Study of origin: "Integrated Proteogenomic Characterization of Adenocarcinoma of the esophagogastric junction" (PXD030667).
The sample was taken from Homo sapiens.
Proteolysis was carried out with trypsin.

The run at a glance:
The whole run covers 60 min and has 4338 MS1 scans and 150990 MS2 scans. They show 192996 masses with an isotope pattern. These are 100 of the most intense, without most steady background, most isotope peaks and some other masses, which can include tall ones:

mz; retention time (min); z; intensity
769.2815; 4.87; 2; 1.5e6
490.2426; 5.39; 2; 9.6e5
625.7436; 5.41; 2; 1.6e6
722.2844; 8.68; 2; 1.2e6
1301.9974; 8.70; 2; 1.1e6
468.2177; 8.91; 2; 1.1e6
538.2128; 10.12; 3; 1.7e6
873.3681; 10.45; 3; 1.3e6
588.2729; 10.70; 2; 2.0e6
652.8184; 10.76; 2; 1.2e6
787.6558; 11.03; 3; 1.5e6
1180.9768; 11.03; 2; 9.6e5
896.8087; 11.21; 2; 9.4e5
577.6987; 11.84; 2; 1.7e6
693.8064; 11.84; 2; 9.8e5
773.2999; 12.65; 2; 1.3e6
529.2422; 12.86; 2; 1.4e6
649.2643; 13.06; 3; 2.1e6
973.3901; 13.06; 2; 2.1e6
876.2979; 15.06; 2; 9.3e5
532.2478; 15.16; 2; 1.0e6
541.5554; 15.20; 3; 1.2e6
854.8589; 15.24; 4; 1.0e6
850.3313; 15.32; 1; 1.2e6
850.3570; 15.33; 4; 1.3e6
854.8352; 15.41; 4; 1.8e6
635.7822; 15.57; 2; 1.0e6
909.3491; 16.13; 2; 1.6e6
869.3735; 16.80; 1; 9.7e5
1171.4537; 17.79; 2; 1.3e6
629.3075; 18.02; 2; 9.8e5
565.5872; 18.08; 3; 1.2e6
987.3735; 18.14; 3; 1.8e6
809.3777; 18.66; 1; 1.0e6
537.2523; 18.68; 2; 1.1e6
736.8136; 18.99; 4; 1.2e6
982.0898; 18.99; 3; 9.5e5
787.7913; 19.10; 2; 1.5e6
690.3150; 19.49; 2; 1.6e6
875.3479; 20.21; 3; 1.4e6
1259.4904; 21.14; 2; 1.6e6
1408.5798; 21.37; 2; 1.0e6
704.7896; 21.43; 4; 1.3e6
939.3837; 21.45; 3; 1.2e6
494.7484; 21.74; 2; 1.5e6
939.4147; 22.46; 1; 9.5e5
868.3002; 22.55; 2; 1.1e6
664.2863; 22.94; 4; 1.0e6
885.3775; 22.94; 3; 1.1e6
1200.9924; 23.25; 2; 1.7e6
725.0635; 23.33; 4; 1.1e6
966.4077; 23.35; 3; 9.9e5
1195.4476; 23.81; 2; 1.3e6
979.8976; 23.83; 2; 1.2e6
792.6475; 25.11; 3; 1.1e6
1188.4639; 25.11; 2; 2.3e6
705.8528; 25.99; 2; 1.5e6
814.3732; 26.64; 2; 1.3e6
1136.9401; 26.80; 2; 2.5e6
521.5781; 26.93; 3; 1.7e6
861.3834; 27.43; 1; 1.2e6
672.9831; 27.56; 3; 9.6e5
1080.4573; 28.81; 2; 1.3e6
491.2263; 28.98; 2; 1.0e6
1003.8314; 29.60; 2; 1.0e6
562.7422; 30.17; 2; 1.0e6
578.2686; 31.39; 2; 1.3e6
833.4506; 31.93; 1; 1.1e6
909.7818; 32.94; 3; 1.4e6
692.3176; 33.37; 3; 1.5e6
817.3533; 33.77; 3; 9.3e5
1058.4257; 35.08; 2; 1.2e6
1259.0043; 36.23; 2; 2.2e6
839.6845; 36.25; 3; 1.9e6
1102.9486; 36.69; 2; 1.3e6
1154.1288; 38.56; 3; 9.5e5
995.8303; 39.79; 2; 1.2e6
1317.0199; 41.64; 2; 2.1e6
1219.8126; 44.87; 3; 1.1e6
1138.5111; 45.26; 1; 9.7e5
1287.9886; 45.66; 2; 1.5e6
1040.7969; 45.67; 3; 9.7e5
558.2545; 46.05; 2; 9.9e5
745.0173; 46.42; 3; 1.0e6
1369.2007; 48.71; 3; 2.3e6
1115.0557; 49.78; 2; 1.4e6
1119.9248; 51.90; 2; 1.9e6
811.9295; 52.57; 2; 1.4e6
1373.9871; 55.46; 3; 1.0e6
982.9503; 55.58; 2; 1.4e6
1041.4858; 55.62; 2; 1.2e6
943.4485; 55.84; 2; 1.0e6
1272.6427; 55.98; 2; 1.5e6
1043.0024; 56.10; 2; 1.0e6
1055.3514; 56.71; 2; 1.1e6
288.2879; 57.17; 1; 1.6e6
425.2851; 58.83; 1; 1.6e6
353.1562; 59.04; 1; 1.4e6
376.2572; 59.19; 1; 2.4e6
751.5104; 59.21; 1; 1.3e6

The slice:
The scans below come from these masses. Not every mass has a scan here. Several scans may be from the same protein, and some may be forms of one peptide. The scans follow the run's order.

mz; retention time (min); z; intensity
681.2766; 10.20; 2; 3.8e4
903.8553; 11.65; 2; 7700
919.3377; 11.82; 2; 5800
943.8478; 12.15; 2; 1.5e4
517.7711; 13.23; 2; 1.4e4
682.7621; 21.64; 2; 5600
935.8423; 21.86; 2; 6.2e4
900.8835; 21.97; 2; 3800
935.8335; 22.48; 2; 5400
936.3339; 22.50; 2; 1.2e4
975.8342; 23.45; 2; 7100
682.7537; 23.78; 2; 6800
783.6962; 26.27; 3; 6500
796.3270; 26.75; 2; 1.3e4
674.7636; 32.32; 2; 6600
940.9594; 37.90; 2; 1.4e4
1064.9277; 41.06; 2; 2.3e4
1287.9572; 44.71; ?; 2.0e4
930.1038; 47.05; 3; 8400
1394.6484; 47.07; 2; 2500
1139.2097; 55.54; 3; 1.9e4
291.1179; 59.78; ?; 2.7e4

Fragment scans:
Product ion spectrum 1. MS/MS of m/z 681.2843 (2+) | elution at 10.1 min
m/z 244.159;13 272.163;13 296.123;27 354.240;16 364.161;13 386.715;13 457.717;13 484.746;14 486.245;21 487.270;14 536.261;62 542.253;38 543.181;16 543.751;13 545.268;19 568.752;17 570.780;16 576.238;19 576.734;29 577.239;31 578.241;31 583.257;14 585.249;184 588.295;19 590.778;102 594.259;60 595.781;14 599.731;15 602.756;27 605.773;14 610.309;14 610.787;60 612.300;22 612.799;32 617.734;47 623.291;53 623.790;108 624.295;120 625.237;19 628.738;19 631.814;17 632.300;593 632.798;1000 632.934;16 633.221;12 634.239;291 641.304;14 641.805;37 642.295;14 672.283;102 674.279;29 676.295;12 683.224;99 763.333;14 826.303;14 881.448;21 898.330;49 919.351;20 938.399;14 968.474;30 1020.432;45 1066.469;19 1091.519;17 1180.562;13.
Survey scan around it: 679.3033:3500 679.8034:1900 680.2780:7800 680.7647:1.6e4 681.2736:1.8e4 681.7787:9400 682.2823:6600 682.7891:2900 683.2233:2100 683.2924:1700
Explained peaks: b3-H3PO4 (296.123) | y9++ (484.746) | y10++ (542.253) | b6-H3PO4 (577.239) | y5 (588.295) | y11++ (590.778) | b11-NH3++ (599.731) | prec-H3PO4++ (632.300) | prec-H2O++ (672.283) | b7-H3PO4 (676.295) | b8-H3PO4 (763.333) | y8 (881.448) | y9 (968.474) | b10-H3PO4 (1020.432) | y10-NH3 (1066.469) | y11 (1180.562)
Proposed peptide: T(ph)PDSGHVSQEPK
Probability correct: 0.99
From: Rap1 GTPase-activating protein 1 (RAP1GAP, P47736)

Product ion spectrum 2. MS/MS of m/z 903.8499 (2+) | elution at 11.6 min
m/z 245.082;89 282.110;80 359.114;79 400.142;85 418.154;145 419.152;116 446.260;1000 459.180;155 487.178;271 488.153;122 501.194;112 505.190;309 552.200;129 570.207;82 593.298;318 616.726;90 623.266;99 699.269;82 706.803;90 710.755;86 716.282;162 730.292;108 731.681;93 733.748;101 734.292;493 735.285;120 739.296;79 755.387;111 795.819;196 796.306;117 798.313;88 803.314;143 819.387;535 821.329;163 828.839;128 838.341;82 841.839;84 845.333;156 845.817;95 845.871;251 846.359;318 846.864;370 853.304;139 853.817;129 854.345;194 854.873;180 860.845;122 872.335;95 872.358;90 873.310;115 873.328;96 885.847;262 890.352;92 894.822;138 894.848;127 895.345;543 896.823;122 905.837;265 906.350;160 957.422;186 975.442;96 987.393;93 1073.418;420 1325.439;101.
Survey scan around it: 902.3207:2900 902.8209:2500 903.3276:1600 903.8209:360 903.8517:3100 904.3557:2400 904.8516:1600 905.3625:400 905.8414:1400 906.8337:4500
Explained peaks: b4-H2O (400.142) | b4 (418.154) | y4 (446.260) | b5-H2O (487.178) | b5-NH3 (488.153) | b5 (505.190) | y5 (593.298) | b7-H2O (716.282) | y13-NH3++ (730.292) | b7 (734.292) | y7-CH4SO (755.387) | y14++ (795.819) | b8-H2O (803.314) | y7 (819.387) | b8 (821.329) | prec-H3PO4++ (854.873) | b9-H3PO4 (890.352) | prec-H2O++ (894.848) | prec-NH3++ (895.345) | y9-H3PO4 (975.442) | b10-H3PO4 (987.393) | y9 (1073.418)
Proposed peptide: SENSSTQSS(ph)PEM(ox)PTTK
Probability correct: 0.98
From: Rap1 GTPase-activating protein 1 (RAP1GAP, P47736)

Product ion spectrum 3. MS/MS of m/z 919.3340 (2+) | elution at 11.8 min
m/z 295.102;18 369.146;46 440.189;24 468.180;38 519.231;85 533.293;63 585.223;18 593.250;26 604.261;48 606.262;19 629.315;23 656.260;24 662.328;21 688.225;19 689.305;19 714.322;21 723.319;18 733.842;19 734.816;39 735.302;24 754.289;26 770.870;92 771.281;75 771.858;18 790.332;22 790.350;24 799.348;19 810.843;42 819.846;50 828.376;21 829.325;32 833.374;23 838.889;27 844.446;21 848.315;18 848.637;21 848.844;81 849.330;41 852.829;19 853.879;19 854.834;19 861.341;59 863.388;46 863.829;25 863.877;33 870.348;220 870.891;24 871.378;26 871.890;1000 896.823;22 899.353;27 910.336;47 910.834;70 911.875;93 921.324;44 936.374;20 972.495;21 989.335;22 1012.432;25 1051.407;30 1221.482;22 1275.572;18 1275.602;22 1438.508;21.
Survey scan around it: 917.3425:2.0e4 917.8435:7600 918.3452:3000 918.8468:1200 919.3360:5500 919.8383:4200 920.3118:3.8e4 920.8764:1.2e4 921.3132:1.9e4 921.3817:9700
Explained peaks: y4 (519.231) | b6 (604.261) | y5 (606.262) | y6-H3PO4 (689.305) | b7 (735.302) | b8 (849.330) | prec-H3PO4++ (870.348) | prec-H2O++ (910.336) | prec-NH3++ (910.834) | b9 (936.374) | y8 (989.335) | b10 (1051.407) | b12-H3PO4 (1221.482)
Proposed peptide: KSDASDMNSDT(ph)SPSC(cam)R
Probability correct: 0.55
Runners-up: KSDASDMNSDTS(ph)PSC(cam)R [0.35]
Localization is not certain.
From: Proline and serine-rich protein 2 (PROSER2, Q86WR7)

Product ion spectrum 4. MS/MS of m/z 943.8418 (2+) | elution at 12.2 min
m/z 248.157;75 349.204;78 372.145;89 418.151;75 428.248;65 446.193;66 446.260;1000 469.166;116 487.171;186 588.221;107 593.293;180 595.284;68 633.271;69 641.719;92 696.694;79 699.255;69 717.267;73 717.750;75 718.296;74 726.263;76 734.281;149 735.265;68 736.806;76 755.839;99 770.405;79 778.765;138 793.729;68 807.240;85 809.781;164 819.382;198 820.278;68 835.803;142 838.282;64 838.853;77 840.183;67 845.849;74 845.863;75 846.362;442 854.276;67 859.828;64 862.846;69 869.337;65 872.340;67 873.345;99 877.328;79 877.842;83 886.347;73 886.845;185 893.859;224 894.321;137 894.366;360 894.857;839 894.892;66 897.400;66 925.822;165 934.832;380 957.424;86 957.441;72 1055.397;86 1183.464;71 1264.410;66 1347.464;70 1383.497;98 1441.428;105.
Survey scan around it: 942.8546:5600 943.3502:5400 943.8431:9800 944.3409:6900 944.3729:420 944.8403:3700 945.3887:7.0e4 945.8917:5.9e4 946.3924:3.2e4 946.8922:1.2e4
Compared with scan 2, the neutral mass is about 79.98 Da heavier. Recurring here: that scan's b4, b7, y4, y5 and y7. Moved by the same mass, divided by the ion's charge: scan 2's y14++ to 835.803.
Explained peaks: y2 (248.157) | y3 (349.204) | b4 (418.151) | y4-H2O (428.248) | y4 (446.260) | b5-H2O (487.171) | b6-H2O (588.221) | y5 (593.293) | b7-NH3 (717.267) | y12-H2O++ (726.263) | b7 (734.281) | y12++ (735.265) | y13++ (778.765) | y7 (819.382) | y14++ (835.803) | prec-H3PO4++ (894.857) | prec-H2O++ (934.832) | y9-H3PO4 (1055.397) | y10-H3PO4 (1183.464) | y10-NH3 (1264.410) | b12 (1441.428)
Proposed peptide: SENSSTQS(ph)S(ph)PEM(ox)PTTK
Probability correct: 0.98
From: Rap1 GTPase-activating protein 1 (RAP1GAP, P47736)

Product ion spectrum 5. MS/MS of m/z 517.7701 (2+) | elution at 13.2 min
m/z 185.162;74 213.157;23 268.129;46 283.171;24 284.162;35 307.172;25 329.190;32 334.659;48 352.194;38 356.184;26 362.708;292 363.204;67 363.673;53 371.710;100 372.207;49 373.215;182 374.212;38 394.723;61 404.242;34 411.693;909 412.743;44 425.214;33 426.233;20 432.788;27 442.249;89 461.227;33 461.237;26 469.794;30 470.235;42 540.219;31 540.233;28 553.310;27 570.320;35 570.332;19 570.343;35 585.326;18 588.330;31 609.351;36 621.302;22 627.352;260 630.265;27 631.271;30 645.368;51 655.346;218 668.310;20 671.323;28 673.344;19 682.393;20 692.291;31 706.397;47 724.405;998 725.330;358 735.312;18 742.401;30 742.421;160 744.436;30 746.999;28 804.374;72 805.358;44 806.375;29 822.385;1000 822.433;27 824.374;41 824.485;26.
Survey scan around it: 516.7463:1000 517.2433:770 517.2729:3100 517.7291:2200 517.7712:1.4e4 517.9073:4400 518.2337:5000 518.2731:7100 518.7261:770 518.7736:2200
Explained peaks: a2 (185.162) | b2 (213.157) | y5++ (334.659) | y3-NH3 (356.184) | y7-H3PO4++ (362.708) | y3 (373.215) | y7++ (411.693) | y4-H3PO4 (442.249) | y8++ (461.227) | y4 (540.219) | y5-H3PO4 (570.332) | y6-H3PO4 (627.352) | y5 (668.310) | y7-H3PO4 (724.405) | y6 (725.330) | y7-H2O (804.374) | y7-NH3 (805.358) | y7 (822.385)
Proposed peptide: IVPGKS(ph)PTR
Probability correct: 0.99
From: Rap1 GTPase-activating protein 1 (RAP1GAP, P47736)

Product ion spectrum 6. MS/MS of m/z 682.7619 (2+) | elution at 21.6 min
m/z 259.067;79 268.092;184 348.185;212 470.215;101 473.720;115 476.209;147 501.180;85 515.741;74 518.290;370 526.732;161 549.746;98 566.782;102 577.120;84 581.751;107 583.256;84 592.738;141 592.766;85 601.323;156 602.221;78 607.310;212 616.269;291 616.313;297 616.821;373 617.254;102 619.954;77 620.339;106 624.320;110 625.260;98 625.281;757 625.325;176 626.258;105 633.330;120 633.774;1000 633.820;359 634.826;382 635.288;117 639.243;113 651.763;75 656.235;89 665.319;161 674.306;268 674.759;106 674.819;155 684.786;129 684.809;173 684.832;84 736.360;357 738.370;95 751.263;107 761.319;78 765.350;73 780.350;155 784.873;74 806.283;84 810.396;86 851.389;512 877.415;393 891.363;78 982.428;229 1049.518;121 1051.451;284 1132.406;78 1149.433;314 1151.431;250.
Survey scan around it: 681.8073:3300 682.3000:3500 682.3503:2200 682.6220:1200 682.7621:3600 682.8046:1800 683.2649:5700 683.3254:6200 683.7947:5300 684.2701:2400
Explained peaks: y3 (348.185) | y5 (518.290) | y6-CH4SO (601.323) | b6-H3PO4 (602.221) | prec-H3PO4++ (633.774) | y11++ (639.243) | y6 (665.319) | y7 (736.360) | b8-H3PO4 (806.283) | y8 (851.389) | y9 (982.428) | y10-H3PO4 (1051.451) | y10-NH3 (1132.406) | y10 (1149.433)
Proposed peptide: SQS(ph)MDAM(ox)GLSNK
Probability correct: 0.95
From: Rap1 GTPase-activating protein 1 (RAP1GAP, P47736)

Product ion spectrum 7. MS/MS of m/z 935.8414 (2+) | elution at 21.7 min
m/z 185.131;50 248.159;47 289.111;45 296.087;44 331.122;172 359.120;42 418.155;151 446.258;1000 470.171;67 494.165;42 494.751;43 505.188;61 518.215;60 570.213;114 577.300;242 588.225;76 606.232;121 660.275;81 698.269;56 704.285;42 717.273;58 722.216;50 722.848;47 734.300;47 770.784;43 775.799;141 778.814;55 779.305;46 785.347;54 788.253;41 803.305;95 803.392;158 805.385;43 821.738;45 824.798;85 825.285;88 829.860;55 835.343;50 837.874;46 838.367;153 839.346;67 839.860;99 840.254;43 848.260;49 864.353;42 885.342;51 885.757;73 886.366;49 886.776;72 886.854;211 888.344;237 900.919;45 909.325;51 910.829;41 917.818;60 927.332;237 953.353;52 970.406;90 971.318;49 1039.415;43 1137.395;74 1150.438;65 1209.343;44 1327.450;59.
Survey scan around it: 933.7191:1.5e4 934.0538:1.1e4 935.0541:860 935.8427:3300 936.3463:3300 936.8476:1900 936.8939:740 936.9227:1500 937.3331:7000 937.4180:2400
Relative to scan 4, this peptide measures about 16.00 Da lighter. Shared peaks include scan 4's b4, y2 and y4. Moved by the same mass: that scan's y5 to 577.300, y7 to 803.392.
Explained peaks: y2 (248.159) | internal-NSS (289.111) | b3 (331.122) | b4 (418.155) | y4 (446.258) | b5 (505.188) | y5 (577.300) | b6-H2O (588.225) | b6 (606.232) | b7-NH3 (717.273) | b7 (734.300) | y13++ (770.784) | y14-H3PO4++ (778.814) | b8-H3PO4 (803.305) | y7 (803.392) | prec-H3PO4++ (886.854) | prec-NH3++ (927.332) | y8-NH3 (953.353) | y8 (970.406) | y9-H3PO4 (1039.415) | y9 (1137.395) | b12-H3PO4 (1327.450)
Proposed peptide: SENSSTQS(ph)S(ph)PEMPTTK
Probability correct: 0.99
From: Rap1 GTPase-activating protein 1 (RAP1GAP, P47736)

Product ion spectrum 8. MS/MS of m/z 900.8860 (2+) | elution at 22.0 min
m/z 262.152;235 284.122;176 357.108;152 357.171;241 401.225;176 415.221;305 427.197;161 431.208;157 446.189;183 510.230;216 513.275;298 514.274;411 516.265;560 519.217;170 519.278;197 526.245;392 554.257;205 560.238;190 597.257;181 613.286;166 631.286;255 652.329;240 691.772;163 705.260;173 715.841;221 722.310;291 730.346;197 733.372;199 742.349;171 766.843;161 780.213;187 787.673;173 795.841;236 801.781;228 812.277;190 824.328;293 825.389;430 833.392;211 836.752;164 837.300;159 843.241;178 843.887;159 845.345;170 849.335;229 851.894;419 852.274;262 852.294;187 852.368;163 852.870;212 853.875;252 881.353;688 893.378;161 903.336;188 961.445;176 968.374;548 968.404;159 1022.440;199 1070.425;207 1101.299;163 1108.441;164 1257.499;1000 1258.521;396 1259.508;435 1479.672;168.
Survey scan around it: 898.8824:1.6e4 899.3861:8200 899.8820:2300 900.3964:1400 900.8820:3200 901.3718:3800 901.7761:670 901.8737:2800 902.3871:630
Explained peaks: y2 (262.152) | y5 (513.275) | b5-H2O (526.245) | b6-H2O (613.286) | b6 (631.286) | y15++ (722.310) | y8 (824.328) | b8 (833.392) | prec-H3PO4++ (851.894) | y9 (881.353) | y10 (968.374) | y13 (1257.499)
Proposed peptide: LEDSVSTTSGGSS(ph)PGPSR
Probability correct: 0.70
Runners-up: LEDSVSTTSGGS(ph)SPGPSR [0.10]
Localization is not certain.
From: Rap1 GTPase-activating protein 1 (RAP1GAP, P47736), if the peptide is right

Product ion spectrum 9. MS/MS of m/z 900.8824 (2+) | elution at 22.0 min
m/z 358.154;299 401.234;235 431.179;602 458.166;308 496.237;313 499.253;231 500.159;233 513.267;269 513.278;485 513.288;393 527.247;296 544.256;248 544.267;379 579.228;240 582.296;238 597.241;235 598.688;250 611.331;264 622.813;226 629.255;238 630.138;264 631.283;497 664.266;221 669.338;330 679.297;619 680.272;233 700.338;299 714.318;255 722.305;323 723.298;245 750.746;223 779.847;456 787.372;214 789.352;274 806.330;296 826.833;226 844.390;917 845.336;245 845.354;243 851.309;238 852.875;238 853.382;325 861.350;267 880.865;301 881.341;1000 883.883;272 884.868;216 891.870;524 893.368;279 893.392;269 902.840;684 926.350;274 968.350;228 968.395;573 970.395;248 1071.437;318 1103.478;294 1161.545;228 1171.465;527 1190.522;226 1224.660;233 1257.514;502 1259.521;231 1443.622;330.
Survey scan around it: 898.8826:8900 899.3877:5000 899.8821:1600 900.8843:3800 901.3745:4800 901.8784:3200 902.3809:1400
Explained peaks: b3 (358.154) | y5 (513.278) | b5 (544.267) | y6-H3PO4 (582.296) | y13++ (629.255) | b6 (631.283) | y7-H3PO4 (669.338) | y6 (680.272) | b7-H2O (714.318) | y15++ (722.305) | y8-H2O (806.330) | y9 (881.341) | prec-H2O++ (891.870) | y10 (968.395) | b12-H2O (1103.478) | b13-H3PO4 (1190.522) | y13 (1257.514) | y15 (1443.622)
Proposed peptide: LEDSVSTTSGGSS(ph)PGPSR
Probability correct: 0.65
From: Rap1 GTPase-activating protein 1 (RAP1GAP, P47736), if the peptide is right

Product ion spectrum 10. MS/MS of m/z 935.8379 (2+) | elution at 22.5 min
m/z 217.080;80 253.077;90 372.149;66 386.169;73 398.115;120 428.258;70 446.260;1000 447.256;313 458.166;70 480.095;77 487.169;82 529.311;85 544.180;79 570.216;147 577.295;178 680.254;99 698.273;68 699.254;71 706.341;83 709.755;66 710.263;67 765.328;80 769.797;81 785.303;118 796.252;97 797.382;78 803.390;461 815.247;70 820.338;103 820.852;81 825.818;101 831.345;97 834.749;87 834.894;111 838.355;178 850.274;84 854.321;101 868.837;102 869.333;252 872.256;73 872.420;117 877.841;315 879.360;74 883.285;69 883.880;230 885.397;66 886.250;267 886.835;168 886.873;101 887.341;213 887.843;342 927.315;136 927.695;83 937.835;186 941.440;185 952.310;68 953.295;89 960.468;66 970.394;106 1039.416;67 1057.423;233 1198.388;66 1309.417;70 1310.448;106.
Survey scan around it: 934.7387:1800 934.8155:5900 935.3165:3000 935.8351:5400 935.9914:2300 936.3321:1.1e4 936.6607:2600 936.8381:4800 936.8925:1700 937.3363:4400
The same precursor as scan 7. A modification may sit on another residue here, which would move the fragments between the two sites. Recurring here: that scan's y4, y5, y7 and y8.
Explained peaks: b2 (217.080) | y4-H2O (428.258) | y4 (446.260) | b5-H3PO4 (487.169) | y5 (577.295) | y6 (706.341) | b7-H2O (796.252) | y7 (803.390) | y8-H3PO4 (872.420) | b8-H2O (883.285) | prec-NH3++ (927.315) | y8 (970.394) | y9-H2O (1039.416) | y9 (1057.423)
Proposed peptide: SENS(ph)STQSS(ph)PEMPTTK
Probability correct: 0.50
Runners-up: SENSS(ph)TQSS(ph)PEMPTTK [0.40]
Localization is not certain.
From: Rap1 GTPase-activating protein 1 (RAP1GAP, P47736)

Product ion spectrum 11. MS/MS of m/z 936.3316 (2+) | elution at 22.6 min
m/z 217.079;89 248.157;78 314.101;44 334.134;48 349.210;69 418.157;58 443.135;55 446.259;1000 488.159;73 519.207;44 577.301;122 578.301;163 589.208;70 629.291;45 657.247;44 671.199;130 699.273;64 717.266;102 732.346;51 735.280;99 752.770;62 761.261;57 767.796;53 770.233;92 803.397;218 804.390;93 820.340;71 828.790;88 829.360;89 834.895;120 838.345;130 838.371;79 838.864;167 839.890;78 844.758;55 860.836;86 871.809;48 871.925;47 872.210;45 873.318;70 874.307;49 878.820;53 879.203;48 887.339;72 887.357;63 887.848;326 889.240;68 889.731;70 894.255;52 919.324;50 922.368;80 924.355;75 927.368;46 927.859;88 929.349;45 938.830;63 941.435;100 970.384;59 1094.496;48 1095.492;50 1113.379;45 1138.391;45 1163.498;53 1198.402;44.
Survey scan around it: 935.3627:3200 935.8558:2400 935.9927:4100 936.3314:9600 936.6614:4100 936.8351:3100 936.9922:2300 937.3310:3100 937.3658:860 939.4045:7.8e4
Relative to scan 7, the neutral mass is about 0.98 Da heavier. The peaks in common include scan 7's y2, y4, y5, y7 and y8.
Explained peaks: b2 (217.079) | y2 (248.157) | b3-H2O (314.101) | y3 (349.210) | y4 (446.259) | b5-H3PO4 (488.159) | y5 (577.301) | b6-H3PO4 (589.208) | b7-H3PO4 (717.266) | y7 (803.397) | prec-H3PO4++ (887.339) | y8 (970.384)
Proposed peptide: SEN(deam)SS(ph)TQSS(ph)PEMPTTK
Probability correct: 0.75
From: Rap1 GTPase-activating protein 1 (RAP1GAP, P47736), if the peptide is right

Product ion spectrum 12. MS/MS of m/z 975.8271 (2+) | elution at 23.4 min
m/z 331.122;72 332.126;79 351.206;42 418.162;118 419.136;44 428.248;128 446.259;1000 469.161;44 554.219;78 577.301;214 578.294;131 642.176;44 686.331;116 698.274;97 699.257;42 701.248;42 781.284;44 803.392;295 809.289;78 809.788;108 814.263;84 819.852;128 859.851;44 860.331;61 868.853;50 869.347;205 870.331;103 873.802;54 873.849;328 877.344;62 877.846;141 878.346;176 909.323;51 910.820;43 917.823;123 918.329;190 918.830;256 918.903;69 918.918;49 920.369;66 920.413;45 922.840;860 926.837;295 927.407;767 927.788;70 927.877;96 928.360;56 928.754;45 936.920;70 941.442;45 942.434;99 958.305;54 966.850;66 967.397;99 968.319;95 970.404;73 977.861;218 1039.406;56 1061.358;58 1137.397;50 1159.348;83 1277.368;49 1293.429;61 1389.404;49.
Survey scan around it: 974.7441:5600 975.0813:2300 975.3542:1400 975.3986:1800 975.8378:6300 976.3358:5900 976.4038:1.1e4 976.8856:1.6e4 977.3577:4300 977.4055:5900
Compared with scan 7, this peptide measures about 79.97 Da heavier. The peaks in common include that scan's b3, b4, y4, y5, y7, y8 and y9. Moved by the same mass: that scan's b7 to 814.263.
Explained peaks: b3 (331.122) | b4 (418.162) | y4-H2O (428.248) | y4 (446.259) | y5 (577.301) | y7 (803.392) | b7 (814.263) | prec-H3PO4++ (926.837) | y8 (970.404) | y9-H3PO4 (1039.406) | y9 (1137.397)
Proposed peptide: SENSS(ph)TQS(ph)S(ph)PEMPTTK
Probability correct: 0.55
Runners-up: SENSST(ph)QS(ph)S(ph)PEMPTTK [0.20]; SENS(ph)STQS(ph)S(ph)PEMPTTK [0.10]
Localization is not certain.
From: Rap1 GTPase-activating protein 1 (RAP1GAP, P47736)

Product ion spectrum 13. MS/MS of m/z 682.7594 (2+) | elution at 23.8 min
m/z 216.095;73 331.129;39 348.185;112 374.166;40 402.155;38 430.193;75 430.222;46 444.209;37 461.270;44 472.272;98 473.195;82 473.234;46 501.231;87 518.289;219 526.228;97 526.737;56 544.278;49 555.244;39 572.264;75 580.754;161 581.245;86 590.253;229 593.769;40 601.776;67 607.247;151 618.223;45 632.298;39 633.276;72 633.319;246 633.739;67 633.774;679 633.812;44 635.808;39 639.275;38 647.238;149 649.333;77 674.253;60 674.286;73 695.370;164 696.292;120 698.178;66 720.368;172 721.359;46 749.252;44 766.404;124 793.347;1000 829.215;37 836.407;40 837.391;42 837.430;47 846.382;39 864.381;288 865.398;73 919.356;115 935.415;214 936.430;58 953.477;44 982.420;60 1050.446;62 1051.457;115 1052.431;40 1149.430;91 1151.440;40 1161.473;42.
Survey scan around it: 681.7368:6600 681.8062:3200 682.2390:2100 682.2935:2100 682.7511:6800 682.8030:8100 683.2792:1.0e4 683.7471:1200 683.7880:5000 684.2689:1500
Same precursor as scan 6, but 2 min later. A modification may sit on another residue here, which would move the fragments between the two sites. Recurring here: scan 6's y3, y5, y9 and y10.
Explained peaks: b2 (216.095) | y3 (348.185) | y4 (461.270) | y5 (518.289) | y10-H3PO4++ (526.228) | y11-H3PO4++ (590.253) | b6-H3PO4 (618.223) | y6-NH3 (632.298) | prec-H3PO4++ (633.774) | y6 (649.333) | prec-NH3++ (674.253) | b6-H2O (698.178) | y7 (720.368) | b7-H3PO4 (749.252) | b7-H2O (829.215) | b9-H3PO4 (919.356) | y9 (982.420) | y10-H3PO4 (1051.457) | y10 (1149.430)
Proposed peptide: SQS(ph)M(ox)DAMGLSNK
Probability correct: 0.99
From: Rap1 GTPase-activating protein 1 (RAP1GAP, P47736)

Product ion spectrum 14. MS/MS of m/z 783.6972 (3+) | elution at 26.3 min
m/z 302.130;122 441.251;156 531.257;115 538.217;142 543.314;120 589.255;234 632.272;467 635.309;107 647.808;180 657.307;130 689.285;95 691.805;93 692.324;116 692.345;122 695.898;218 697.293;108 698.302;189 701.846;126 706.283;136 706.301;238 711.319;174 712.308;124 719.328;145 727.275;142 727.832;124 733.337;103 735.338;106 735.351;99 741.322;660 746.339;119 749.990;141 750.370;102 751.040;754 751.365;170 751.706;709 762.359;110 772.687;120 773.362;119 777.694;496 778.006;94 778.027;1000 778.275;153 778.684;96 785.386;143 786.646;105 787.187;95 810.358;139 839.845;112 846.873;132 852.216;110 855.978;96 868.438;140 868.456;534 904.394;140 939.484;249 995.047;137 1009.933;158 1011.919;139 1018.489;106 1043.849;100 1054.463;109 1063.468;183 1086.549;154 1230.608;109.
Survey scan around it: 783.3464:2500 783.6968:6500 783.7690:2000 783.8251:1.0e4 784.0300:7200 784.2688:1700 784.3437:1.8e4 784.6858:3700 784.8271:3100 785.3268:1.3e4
Explained peaks: b4 (441.251) | y5 (543.314) | b12++ (632.272) | b14-H3PO4++ (692.345) | b13-NH3++ (697.293) | y14-NH3++ (719.328) | b14++ (741.322) | prec-H3PO4+++ (751.040) | y15-H3PO4++ (762.359) | prec-H2O+++ (777.694) | prec-NH3+++ (778.027) | b16++ (846.873) | y8 (868.456) | y9 (939.484) | b19++ (1009.933) | y10 (1086.549) | y12 (1230.608)
Proposed peptide: KPNTVSTS(ph)HSGSFAPNNPDLAK
Probability correct: 0.40
Runners-up: KPNTVSTSHS(ph)GSFAPNNPDLAK [0.25]; KPNTVS(ph)TSHSGSFAPNNPDLAK [0.10]
Localization is not certain.
From: Rap1 GTPase-activating protein 1 (RAP1GAP, P47736), if the peptide is right

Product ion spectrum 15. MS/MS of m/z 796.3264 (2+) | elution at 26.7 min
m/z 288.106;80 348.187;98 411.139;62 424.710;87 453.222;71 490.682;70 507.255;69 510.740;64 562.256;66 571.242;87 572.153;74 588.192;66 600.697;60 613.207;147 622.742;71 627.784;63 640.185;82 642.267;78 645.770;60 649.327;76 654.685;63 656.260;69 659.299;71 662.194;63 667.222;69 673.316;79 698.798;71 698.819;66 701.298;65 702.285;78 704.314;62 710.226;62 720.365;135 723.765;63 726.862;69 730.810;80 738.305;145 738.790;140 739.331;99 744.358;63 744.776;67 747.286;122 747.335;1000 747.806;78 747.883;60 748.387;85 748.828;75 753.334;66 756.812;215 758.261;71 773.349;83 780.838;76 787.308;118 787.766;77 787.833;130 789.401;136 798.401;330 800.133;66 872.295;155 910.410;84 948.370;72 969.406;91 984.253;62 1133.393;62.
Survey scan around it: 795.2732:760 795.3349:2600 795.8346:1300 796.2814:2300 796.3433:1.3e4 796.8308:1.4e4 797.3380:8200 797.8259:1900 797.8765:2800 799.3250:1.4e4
Explained peaks: y3 (348.187) | b3 (411.139) | b11++ (622.742) | y6 (649.327) | b6-H3PO4 (659.299) | y13-NH3++ (704.314) | y7 (720.365) | prec-H3PO4++ (747.335) | b7 (872.295)
Proposed peptide: S(ph)RSQSMDAMGLSNK
Probability correct: 0.40
Runners-up: SRS(ph)QSMDAMGLSNK [0.35]; SRSQS(ph)MDAMGLSNK [0.15]
Localization is not certain.
From: Rap1 GTPase-activating protein 1 (RAP1GAP, P47736)

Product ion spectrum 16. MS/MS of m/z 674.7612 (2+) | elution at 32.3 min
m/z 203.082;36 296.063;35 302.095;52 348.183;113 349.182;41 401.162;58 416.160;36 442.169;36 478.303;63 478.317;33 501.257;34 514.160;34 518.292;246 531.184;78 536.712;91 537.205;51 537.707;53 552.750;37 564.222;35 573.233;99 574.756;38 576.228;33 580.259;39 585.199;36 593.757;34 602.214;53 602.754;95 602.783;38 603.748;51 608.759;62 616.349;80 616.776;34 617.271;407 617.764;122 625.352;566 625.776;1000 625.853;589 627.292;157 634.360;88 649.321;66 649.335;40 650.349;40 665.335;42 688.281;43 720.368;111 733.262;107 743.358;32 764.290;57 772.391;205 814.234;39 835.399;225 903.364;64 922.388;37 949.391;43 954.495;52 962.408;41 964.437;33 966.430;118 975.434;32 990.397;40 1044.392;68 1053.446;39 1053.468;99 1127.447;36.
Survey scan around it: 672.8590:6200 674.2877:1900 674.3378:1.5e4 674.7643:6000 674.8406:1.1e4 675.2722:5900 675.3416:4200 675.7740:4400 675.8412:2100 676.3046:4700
Against scan 13, the neutral mass is about 16.00 Da lighter. The peaks in common include scan 13's y3, y5, y6 and y7. Moved by the same mass: that scan's y9 to 966.430.
Explained peaks: b2 (296.063) | y3 (348.183) | b4-H3PO4 (416.160) | y5-NH3 (501.257) | y5 (518.292) | b5-H3PO4 (531.184) | b6-H3PO4 (602.214) | prec-H3PO4++ (625.776) | y6 (649.335) | y7 (720.368) | b7-H3PO4 (733.262) | y8 (835.399) | b9-H3PO4 (903.364) | y9 (966.430) | b10-H3PO4 (990.397) | y10 (1053.468)
Proposed peptide: S(ph)QSMDAMGLSNK
Probability correct: 0.99
From: Rap1 GTPase-activating protein 1 (RAP1GAP, P47736)

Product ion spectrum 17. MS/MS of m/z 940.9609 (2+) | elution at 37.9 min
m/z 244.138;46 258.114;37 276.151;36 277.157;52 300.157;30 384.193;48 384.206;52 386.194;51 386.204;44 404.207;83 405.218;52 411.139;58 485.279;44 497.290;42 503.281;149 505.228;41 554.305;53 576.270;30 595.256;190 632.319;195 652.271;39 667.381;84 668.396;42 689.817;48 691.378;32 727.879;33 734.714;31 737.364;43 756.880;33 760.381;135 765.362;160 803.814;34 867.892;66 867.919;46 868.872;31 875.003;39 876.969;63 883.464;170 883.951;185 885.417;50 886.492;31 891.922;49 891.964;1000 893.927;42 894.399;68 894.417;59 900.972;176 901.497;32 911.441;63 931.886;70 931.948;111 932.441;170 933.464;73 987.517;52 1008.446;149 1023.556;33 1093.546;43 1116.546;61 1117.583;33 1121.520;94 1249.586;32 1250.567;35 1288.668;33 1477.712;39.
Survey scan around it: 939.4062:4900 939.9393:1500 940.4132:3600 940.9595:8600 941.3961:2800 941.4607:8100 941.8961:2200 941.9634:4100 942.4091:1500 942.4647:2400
Explained peaks: b2 (244.138) | y2 (276.151) | b4-H3PO4 (384.193) | y3-H2O (386.204) | y3 (404.207) | b3 (411.139) | y4-H2O (485.279) | b5-H3PO4 (497.290) | y4 (503.281) | b6-H3PO4 (554.305) | b5 (595.256) | y5 (632.319) | b6 (652.271) | b7-H3PO4 (667.381) | b12++ (689.817) | y12-H2O++ (691.378) | a7 (737.364) | y6 (760.381) | b7 (765.362) | b15++ (867.919) | prec-H3PO4++ (891.964) | b8 (894.417) | prec-H2O++ (931.948) | prec-NH3++ (932.441) | y8 (987.517) | b9 (1008.446) | b10-H3PO4 (1023.556) | y9 (1116.546) | b10 (1121.520) | b11 (1249.586) | b13 (1477.712)
Proposed peptide: RSS(ph)AIGIENIQEVQEK
Probability correct: 0.85
Runners-up: RS(ph)SAIGIENIQEVQEK [0.15]
Localization is not certain.
From: Rap1 GTPase-activating protein 1 (RAP1GAP, P47736)

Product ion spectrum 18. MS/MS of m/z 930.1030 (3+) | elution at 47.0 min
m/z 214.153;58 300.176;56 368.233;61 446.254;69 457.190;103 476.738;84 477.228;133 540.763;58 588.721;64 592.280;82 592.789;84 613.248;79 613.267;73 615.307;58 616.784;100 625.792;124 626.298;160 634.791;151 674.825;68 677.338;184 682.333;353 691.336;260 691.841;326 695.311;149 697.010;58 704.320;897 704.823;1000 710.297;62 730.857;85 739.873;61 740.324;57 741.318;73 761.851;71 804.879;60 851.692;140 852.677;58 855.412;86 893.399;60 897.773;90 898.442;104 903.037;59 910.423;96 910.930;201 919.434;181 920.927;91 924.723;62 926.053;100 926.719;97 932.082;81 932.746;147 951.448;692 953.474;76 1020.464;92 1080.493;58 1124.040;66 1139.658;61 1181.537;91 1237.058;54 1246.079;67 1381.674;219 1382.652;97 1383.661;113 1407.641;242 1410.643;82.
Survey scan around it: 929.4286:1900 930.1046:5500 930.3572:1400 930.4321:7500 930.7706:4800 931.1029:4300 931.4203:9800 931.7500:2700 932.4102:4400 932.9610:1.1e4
Explained peaks: b2 (300.176) | y4 (446.254) | internal-PETE (457.190) | b9++ (540.763) | y5 (613.267) | b11-H2O++ (625.792) | b11-NH3++ (626.298) | b11++ (634.791) | b12-H2O++ (682.333) | b12++ (691.336) | b12++ iso1 (691.841) | y12-H2O++ (695.311) | y12++ (704.320) | y12++ iso1 (704.823) | b13-H2O++ (730.857) | b13++ (739.873) | y6 (741.318) | b16-H2O++ (910.423) | b16-NH3++ (910.930) | b16++ (919.434) | y8 (951.448) | b9 (1080.493) | b10 (1181.537) | b12 (1381.674) | y12 (1407.641)
Proposed peptide: WIEGTNHEITSIPETEPLQS(ph)PTTK
Probability correct: 0.80
From: Rap1 GTPase-activating protein 1 (RAP1GAP, P47736), if the peptide is right

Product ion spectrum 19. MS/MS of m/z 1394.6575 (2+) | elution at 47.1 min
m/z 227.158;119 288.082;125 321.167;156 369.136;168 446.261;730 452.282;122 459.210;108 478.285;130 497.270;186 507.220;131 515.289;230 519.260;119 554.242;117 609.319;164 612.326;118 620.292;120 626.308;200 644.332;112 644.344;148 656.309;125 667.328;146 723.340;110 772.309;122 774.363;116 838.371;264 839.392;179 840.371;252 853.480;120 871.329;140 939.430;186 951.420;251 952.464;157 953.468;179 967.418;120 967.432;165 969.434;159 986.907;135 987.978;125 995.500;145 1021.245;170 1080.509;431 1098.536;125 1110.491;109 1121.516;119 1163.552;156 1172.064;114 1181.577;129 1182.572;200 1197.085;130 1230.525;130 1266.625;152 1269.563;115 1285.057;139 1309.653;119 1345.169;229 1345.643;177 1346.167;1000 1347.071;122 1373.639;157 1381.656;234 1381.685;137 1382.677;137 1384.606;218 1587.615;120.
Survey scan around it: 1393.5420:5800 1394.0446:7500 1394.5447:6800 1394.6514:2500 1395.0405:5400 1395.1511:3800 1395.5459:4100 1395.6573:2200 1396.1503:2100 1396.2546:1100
Explained peaks: y4 (446.261) | y5-H3PO4 (515.289) | internal-PETEPL (667.328) | b7 (838.371) | y8-H3PO4 (853.480) | a8 (939.430) | b8 (967.432) | y18-H3PO4++ (995.500) | b9 (1080.509) | b10-H2O (1163.552) | y21-NH3++ (1172.064) | b10 (1181.577) | y12-H3PO4 (1309.653) | prec-H3PO4++ (1345.643) | b12 (1381.685) | b12 iso1 (1382.677)
Proposed peptide: WIEGTNHEITSIPETEPLQS(ph)PTTK
Probability correct: 0.75
Runners-up: WIEGTNHEITSIPET(ph)EPLQSPTTK [0.05]
Localization is not certain.
From: Rap1 GTPase-activating protein 1 (RAP1GAP, P47736), if the peptide is right

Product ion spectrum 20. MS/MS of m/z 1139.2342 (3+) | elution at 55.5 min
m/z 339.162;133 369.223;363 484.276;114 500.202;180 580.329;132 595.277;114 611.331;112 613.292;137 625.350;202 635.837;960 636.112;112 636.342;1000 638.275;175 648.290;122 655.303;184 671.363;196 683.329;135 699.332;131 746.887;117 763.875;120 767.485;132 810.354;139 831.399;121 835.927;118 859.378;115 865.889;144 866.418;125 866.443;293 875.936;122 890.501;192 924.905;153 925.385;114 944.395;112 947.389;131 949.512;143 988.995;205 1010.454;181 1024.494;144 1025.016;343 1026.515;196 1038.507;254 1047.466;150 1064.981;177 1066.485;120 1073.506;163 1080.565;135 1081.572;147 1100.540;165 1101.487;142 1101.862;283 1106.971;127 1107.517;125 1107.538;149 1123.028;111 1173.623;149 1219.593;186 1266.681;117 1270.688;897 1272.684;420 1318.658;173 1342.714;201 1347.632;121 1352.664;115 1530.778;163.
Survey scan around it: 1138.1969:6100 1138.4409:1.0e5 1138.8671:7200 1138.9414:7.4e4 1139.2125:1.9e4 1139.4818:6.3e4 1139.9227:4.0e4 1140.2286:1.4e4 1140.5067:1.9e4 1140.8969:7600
Explained peaks: y3 (369.223) | y12++ (635.837) | y12++ iso1 (636.342) | b6-H3PO4 (655.303) | y13++ (671.363) | y8 (866.443) | y17-H2O++ (890.501) | b17++ (924.905) | b8 (947.389) | b19-H3PO4++ (988.995) | b20-NH3++ (1064.981) | b20++ (1073.506) | y11 (1173.623) | y12 (1270.688) | b13-H3PO4 (1352.664)
Proposed peptide: KQDAET(ph)PPPPDPPAPETLLAPPPLPSTPDPPR
Probability correct: 0.90
From: Proline and serine-rich protein 2 (PROSER2, Q86WR7)

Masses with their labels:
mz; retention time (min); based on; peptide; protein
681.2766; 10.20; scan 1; T(ph)PDSGHVSQEPK; RAP1GAP
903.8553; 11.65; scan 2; SENSSTQSS(ph)PEM(ox)PTTK; RAP1GAP
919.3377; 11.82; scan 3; KSDASDMNSDT(ph)SPSC(cam)R (site uncertain); PROSER2
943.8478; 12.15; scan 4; SENSSTQS(ph)S(ph)PEM(ox)PTTK; RAP1GAP
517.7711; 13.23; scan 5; IVPGKS(ph)PTR; RAP1GAP
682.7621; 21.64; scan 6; SQS(ph)MDAM(ox)GLSNK; RAP1GAP
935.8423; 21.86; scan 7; SENSSTQS(ph)S(ph)PEMPTTK; RAP1GAP
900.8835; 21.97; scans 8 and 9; LEDSVSTTSGGSS(ph)PGPSR (uncertain); RAP1GAP, if the peptide is right
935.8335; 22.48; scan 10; SENS(ph)STQSS(ph)PEMPTTK (site uncertain); RAP1GAP
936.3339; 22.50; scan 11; SEN(deam)SS(ph)TQSS(ph)PEMPTTK (uncertain); RAP1GAP, if the peptide is right
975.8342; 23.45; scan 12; SENSS(ph)TQS(ph)S(ph)PEMPTTK (site uncertain); RAP1GAP
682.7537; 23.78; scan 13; SQS(ph)M(ox)DAMGLSNK; RAP1GAP
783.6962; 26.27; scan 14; KPNTVSTS(ph)HSGSFAPNNPDLAK (only a guess); RAP1GAP, if the peptide is right
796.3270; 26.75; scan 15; S(ph)RSQSMDAMGLSNK (site uncertain); RAP1GAP
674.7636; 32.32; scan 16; S(ph)QSMDAMGLSNK; RAP1GAP
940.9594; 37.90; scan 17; RSS(ph)AIGIENIQEVQEK (site uncertain); RAP1GAP
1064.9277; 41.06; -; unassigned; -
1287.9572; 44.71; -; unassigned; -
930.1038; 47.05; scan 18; WIEGTNHEITSIPETEPLQS(ph)PTTK (uncertain); RAP1GAP, if the peptide is right
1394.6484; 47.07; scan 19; WIEGTNHEITSIPETEPLQS(ph)PTTK (uncertain); RAP1GAP, if the peptide is right
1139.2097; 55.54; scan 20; KQDAET(ph)PPPPDPPAPETLLAPPPLPSTPDPPR; PROSER2
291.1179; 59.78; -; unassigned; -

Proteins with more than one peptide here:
- Scans 1, 2, 4, 5, 6, 7, 10, 12, 13, 15, 16 and 17: 6 peptides of Rap1 GTPase-activating protein 1 (RAP1GAP, P47736). These scans cover residues 437-450, 479-487, 497-512 and 522-549 of its 663 residues. Scans 8, 9, 11, 14, 18 and 19 may belong here too.
- Scans 3 and 20: 2 peptides of Proline and serine-rich protein 2 (PROSER2, Q86WR7). These scans cover residues 7-22 and 141-172 of its 435 residues.